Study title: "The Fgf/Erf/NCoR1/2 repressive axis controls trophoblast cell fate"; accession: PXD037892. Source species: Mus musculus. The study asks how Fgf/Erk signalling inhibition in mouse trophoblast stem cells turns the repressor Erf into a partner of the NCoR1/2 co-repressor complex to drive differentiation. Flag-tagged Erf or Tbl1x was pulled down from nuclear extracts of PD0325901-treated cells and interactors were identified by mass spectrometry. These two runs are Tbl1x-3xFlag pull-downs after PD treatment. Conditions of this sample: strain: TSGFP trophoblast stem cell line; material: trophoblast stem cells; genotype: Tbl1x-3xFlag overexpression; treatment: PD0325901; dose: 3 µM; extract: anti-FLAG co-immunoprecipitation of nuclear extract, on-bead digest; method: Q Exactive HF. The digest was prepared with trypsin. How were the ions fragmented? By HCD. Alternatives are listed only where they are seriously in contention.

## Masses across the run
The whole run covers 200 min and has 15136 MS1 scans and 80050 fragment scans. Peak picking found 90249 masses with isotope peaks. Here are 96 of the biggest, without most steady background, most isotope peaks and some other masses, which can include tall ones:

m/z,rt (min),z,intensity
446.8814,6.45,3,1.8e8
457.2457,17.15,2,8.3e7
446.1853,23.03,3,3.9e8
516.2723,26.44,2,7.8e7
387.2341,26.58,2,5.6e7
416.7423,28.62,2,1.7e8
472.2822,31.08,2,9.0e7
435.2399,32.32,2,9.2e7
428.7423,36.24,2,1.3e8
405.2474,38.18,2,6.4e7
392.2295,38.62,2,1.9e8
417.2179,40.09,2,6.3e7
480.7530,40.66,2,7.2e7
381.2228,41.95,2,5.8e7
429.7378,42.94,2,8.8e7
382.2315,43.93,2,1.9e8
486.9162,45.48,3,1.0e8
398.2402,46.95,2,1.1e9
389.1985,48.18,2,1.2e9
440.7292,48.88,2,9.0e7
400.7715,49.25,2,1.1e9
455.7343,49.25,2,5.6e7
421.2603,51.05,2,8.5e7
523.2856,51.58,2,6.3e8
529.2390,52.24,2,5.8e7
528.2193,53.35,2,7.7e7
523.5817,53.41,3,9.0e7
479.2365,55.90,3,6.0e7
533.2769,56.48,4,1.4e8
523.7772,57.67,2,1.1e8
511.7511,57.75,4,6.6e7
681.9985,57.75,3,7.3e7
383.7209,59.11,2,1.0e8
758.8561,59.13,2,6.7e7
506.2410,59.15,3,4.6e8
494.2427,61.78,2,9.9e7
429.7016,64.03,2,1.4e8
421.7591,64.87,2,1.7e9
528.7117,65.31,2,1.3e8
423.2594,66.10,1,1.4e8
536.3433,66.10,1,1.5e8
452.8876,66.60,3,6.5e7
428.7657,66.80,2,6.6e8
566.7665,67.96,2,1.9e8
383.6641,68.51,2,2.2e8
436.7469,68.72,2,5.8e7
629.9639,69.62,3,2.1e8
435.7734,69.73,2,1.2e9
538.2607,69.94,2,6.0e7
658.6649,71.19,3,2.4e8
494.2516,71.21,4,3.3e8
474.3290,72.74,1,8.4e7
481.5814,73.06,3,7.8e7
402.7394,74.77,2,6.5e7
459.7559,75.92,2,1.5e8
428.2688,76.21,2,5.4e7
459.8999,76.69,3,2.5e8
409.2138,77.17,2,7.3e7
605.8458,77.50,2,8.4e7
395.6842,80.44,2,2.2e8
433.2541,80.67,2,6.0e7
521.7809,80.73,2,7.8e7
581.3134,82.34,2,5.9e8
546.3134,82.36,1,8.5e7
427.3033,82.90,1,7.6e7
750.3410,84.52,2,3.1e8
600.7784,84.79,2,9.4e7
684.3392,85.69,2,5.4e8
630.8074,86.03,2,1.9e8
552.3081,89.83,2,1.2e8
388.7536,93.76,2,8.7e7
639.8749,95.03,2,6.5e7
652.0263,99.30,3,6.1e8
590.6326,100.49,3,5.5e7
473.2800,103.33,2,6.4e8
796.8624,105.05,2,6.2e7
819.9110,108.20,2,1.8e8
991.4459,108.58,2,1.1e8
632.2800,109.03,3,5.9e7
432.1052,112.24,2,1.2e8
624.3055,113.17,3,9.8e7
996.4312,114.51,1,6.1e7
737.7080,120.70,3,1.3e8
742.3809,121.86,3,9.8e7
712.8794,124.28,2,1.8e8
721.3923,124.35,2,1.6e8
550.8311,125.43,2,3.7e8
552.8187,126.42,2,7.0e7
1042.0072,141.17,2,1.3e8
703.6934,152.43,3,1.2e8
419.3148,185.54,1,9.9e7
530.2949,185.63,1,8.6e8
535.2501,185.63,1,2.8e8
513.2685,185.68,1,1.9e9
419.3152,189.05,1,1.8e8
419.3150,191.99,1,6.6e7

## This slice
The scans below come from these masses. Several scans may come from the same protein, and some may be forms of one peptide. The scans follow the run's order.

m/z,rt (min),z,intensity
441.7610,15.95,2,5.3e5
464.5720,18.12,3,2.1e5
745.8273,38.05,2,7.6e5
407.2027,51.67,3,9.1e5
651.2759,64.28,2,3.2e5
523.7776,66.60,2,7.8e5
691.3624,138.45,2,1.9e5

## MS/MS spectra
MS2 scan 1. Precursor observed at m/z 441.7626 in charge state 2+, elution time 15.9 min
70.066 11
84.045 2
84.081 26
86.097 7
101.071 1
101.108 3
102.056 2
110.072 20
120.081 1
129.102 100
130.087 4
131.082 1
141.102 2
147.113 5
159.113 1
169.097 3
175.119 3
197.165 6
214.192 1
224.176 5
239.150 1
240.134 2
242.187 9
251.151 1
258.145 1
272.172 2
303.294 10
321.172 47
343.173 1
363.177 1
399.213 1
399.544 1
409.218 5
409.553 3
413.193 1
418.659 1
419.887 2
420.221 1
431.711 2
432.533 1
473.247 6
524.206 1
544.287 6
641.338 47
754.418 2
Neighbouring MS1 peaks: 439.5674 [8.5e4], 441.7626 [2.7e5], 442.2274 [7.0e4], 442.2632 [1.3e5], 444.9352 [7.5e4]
Peptide matches:
#1 KLPASNPR - 99%
Labelled peaks:
70.07 → imm(P)
84.08 → imm(K-NH3)
86.10 → imm(L/I)
101.11 → a1
141.10 → PA-CO internal
169.10 → PA internal
175.12 → y1
214.19 → a2
224.18 → b2-H2O
242.19 → b2
272.17 → y2
321.17 → y6++
473.25 → y4
544.29 → y5
641.34 → y6
754.42 → y7

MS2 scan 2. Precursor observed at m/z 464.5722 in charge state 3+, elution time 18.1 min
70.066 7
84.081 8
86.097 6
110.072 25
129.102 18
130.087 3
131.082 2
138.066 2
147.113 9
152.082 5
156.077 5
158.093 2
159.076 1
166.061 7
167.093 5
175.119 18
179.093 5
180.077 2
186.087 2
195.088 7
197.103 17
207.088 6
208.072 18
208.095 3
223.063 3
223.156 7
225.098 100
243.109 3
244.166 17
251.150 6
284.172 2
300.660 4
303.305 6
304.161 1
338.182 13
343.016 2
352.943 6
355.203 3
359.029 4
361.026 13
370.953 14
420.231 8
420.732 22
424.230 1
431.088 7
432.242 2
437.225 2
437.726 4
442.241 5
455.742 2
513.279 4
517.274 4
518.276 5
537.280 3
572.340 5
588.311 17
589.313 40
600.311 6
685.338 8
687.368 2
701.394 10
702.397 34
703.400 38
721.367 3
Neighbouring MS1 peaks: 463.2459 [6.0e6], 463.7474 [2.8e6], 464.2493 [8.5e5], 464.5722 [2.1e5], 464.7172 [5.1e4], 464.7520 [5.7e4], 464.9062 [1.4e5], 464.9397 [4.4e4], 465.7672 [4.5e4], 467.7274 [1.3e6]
Peptide matches:
#1 SPHITGAGASAGTHK - 55%
#2 SHPITGAGASAGTHK - 35%
Labelled peaks, taking the likeliest candidate:
70.07 → imm(P)
84.08 → imm(K-NH3)
86.10 → imm(L/I)
110.07 → imm(H)
129.10 → y1-H2O
130.09 → y1-NH3
147.11 → y1
284.17 → y2
300.66 → y6++
424.23 → y4-H2O
442.24 → y4
513.28 → y5
518.28 → b5-H2O
600.31 → y6
721.37 → b8

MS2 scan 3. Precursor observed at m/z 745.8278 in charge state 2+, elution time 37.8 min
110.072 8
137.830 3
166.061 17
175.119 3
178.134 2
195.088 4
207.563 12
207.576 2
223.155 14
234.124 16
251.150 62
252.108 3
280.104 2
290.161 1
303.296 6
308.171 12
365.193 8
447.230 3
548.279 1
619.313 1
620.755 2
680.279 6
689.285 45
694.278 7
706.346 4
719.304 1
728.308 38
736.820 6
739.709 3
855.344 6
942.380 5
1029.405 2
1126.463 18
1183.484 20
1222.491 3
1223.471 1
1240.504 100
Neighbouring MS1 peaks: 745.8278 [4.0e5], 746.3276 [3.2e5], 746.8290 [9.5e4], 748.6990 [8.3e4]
Peptide matches: none found

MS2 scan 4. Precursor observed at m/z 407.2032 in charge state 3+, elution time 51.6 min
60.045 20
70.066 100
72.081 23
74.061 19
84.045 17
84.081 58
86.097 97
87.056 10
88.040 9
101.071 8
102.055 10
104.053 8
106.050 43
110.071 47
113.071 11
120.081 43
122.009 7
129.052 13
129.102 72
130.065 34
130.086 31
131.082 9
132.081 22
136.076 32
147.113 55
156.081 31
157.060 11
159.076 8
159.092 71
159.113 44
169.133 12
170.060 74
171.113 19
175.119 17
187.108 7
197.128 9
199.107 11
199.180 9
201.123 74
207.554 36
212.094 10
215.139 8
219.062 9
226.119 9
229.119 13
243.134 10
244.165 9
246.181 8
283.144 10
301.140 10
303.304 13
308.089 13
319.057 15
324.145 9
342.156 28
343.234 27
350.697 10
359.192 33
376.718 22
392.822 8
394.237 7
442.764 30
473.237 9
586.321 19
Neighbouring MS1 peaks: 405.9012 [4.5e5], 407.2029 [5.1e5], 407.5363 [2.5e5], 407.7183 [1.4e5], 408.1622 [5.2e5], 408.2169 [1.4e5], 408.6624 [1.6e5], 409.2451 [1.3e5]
Peptide matches:
#1 WC[Methylthio]PTTNKPVK - 99%
Labelled peaks:
70.07 → imm(P)
72.08 → imm(V)
74.06 → y1++
84.08 → imm(K-NH3)
87.06 → imm(N)
129.10 → y1-H2O
130.09 → y1-NH3
147.11 → y1
159.09 → imm(W)
246.18 → y2
308.09 → a2
343.23 → y3
394.24 → y7++
442.76 → y8++

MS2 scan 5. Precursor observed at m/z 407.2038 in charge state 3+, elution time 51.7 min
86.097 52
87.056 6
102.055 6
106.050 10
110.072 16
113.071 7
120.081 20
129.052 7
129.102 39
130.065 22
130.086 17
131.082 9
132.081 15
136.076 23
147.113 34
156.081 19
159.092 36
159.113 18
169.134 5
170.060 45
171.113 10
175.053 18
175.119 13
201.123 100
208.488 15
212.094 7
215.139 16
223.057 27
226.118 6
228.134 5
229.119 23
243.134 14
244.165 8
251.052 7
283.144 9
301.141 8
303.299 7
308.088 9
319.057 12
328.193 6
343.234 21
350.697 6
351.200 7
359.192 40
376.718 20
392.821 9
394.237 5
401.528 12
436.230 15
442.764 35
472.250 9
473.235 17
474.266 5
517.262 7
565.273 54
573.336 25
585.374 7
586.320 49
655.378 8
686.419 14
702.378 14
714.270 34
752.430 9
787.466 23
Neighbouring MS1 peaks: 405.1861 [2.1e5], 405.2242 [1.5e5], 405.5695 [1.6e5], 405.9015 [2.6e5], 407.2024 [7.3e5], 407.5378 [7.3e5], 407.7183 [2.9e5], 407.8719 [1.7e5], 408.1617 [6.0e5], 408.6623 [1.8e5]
Same precursor as scan 4 and at about the same time. Recurring here: scan 4's y1, y3, y7++ and y8++.
Peptide matches:
#1 WC[Methylthio]PTTNKPVK - 99%
Labelled peaks:
87.06 → imm(N)
129.10 → y1-H2O
130.09 → y1-NH3
147.11 → y1
159.09 → imm(W)
308.09 → a2
343.23 → y3
394.24 → y7++
401.53 → prec-NH3+++
442.76 → y8++
517.26 → y9++
585.37 → y5
686.42 → y6
787.47 → y7

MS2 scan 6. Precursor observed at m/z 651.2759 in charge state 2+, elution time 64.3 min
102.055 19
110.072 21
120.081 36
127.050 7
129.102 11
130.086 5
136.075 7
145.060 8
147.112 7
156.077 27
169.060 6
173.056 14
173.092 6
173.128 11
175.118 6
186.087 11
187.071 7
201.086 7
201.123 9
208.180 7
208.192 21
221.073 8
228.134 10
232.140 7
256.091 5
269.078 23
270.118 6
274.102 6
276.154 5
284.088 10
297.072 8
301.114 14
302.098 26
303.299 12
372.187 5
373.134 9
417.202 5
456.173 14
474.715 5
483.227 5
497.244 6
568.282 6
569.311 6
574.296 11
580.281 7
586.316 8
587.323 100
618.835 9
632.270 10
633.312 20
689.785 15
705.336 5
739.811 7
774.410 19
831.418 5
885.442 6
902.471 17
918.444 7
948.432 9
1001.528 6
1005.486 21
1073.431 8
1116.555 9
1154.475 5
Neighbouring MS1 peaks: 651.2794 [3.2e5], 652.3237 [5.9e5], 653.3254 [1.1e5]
Peptide matches:
#1 FC[Methylthio]SSNQEAIEK - 99%
Labelled peaks:
102.06 → imm(E)
120.08 → imm(F)
129.10 → y1-H2O
130.09 → y1-NH3
147.11 → y1
269.08 → a2
276.15 → y2
297.07 → b2
831.42 → y7
918.44 → y8
1005.49 → y9
1154.48 → y10

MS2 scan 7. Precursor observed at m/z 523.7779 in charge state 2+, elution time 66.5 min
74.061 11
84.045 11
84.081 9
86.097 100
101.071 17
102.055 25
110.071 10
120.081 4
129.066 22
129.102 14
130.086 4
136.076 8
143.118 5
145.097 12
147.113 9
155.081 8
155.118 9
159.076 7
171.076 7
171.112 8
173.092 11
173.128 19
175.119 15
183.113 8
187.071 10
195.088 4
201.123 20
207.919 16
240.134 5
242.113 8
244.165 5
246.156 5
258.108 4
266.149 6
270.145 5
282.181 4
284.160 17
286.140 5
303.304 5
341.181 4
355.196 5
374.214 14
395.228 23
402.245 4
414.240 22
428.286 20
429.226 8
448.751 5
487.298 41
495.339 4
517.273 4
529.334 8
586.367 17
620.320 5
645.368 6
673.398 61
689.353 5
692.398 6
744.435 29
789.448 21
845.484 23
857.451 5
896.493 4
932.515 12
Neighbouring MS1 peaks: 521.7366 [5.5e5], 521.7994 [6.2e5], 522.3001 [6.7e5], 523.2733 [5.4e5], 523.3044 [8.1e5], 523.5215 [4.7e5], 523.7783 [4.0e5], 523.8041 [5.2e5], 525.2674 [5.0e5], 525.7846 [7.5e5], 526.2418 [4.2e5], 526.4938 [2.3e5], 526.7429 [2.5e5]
Peptide matches:
#1 GAEPYTPALK - 90%
Labelled peaks:
74.06 → imm(T)
84.05 → imm(E-H2O)
84.08 → imm(K-NH3)
86.10 → imm(L/I)
101.07 → a2
102.06 → imm(E)
129.07 → b2
129.10 → y1-H2O
130.09 → y1-NH3
136.08 → imm(Y)
147.11 → y1
258.11 → b3
270.15 → TPA internal
282.18 → PAL internal
395.23 → y7++
428.29 → y4
529.33 → y5
692.40 → y6
789.45 → y7
Probable second peptide in the scan: LSTASVIQAR (2+), giving y1 175.12, b2 201.12, y2 246.16, y3 374.21, y4 487.30, y5 586.37, y6 673.40, y7 744.44, y8 845.48, y9 932.52

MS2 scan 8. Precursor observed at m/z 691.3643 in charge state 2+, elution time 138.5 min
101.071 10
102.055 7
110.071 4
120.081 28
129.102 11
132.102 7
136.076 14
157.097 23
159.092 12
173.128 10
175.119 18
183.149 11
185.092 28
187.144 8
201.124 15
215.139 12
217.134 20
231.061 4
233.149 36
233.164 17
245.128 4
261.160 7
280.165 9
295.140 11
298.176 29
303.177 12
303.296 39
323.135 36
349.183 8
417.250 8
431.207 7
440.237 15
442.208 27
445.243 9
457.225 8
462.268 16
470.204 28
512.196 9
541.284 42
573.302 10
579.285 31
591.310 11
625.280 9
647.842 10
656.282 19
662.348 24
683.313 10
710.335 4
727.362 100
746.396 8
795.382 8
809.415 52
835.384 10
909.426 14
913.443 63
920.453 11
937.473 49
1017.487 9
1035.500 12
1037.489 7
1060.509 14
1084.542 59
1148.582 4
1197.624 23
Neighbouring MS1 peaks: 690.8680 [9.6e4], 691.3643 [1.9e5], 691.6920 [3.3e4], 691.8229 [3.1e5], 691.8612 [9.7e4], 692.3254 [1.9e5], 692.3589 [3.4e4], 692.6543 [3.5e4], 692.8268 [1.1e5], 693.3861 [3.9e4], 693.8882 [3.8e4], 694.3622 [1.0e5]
Peptide matches:
#1 SPLFQFAEISSR - 90%
Labelled peaks:
101.07 → imm(Q)
102.06 → imm(E)
120.08 → imm(F)
157.10 → a2
175.12 → y1
185.09 → b2
280.17 → b3-H2O
298.18 → b3
349.18 → y3
417.25 → a4
445.24 → b4
462.27 → y4
573.30 → b5
591.31 → y5
647.84 → y11++
662.35 → y6
809.42 → y7
920.45 → b8
937.47 → y8
1084.54 → y9
1197.62 → y10

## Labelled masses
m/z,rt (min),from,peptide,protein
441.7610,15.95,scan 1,KLPASNPR,Rexo1
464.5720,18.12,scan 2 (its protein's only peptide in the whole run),SPHITGAGASAGTHK (uncertain),"Mllt6, if the peptide is right (rests on one peptide)"
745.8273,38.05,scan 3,unassigned,-
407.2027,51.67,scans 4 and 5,WC[Methylthio]PTTNKPVK,Bbx
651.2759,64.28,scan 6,FC[Methylthio]SSNQEAIEK,Rexo1
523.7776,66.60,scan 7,GAEPYTPALK,Rexo1
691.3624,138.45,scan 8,SPLFQFAEISSR,Bbx

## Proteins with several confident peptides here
- Scans 1, 6 and 7: 3 peptides of RNA exonuclease 1 homolog (Rexo1, Q7TT28). These scans cover residues 254-263, 412-419 and 824-834 of its 1213 residues.
- Scans 4, 5 and 8: 2 peptides of HMG box transcription factor BBX (Bbx, Q8VBW5). These scans cover residues 149-158 and 242-253 of its 907 residues.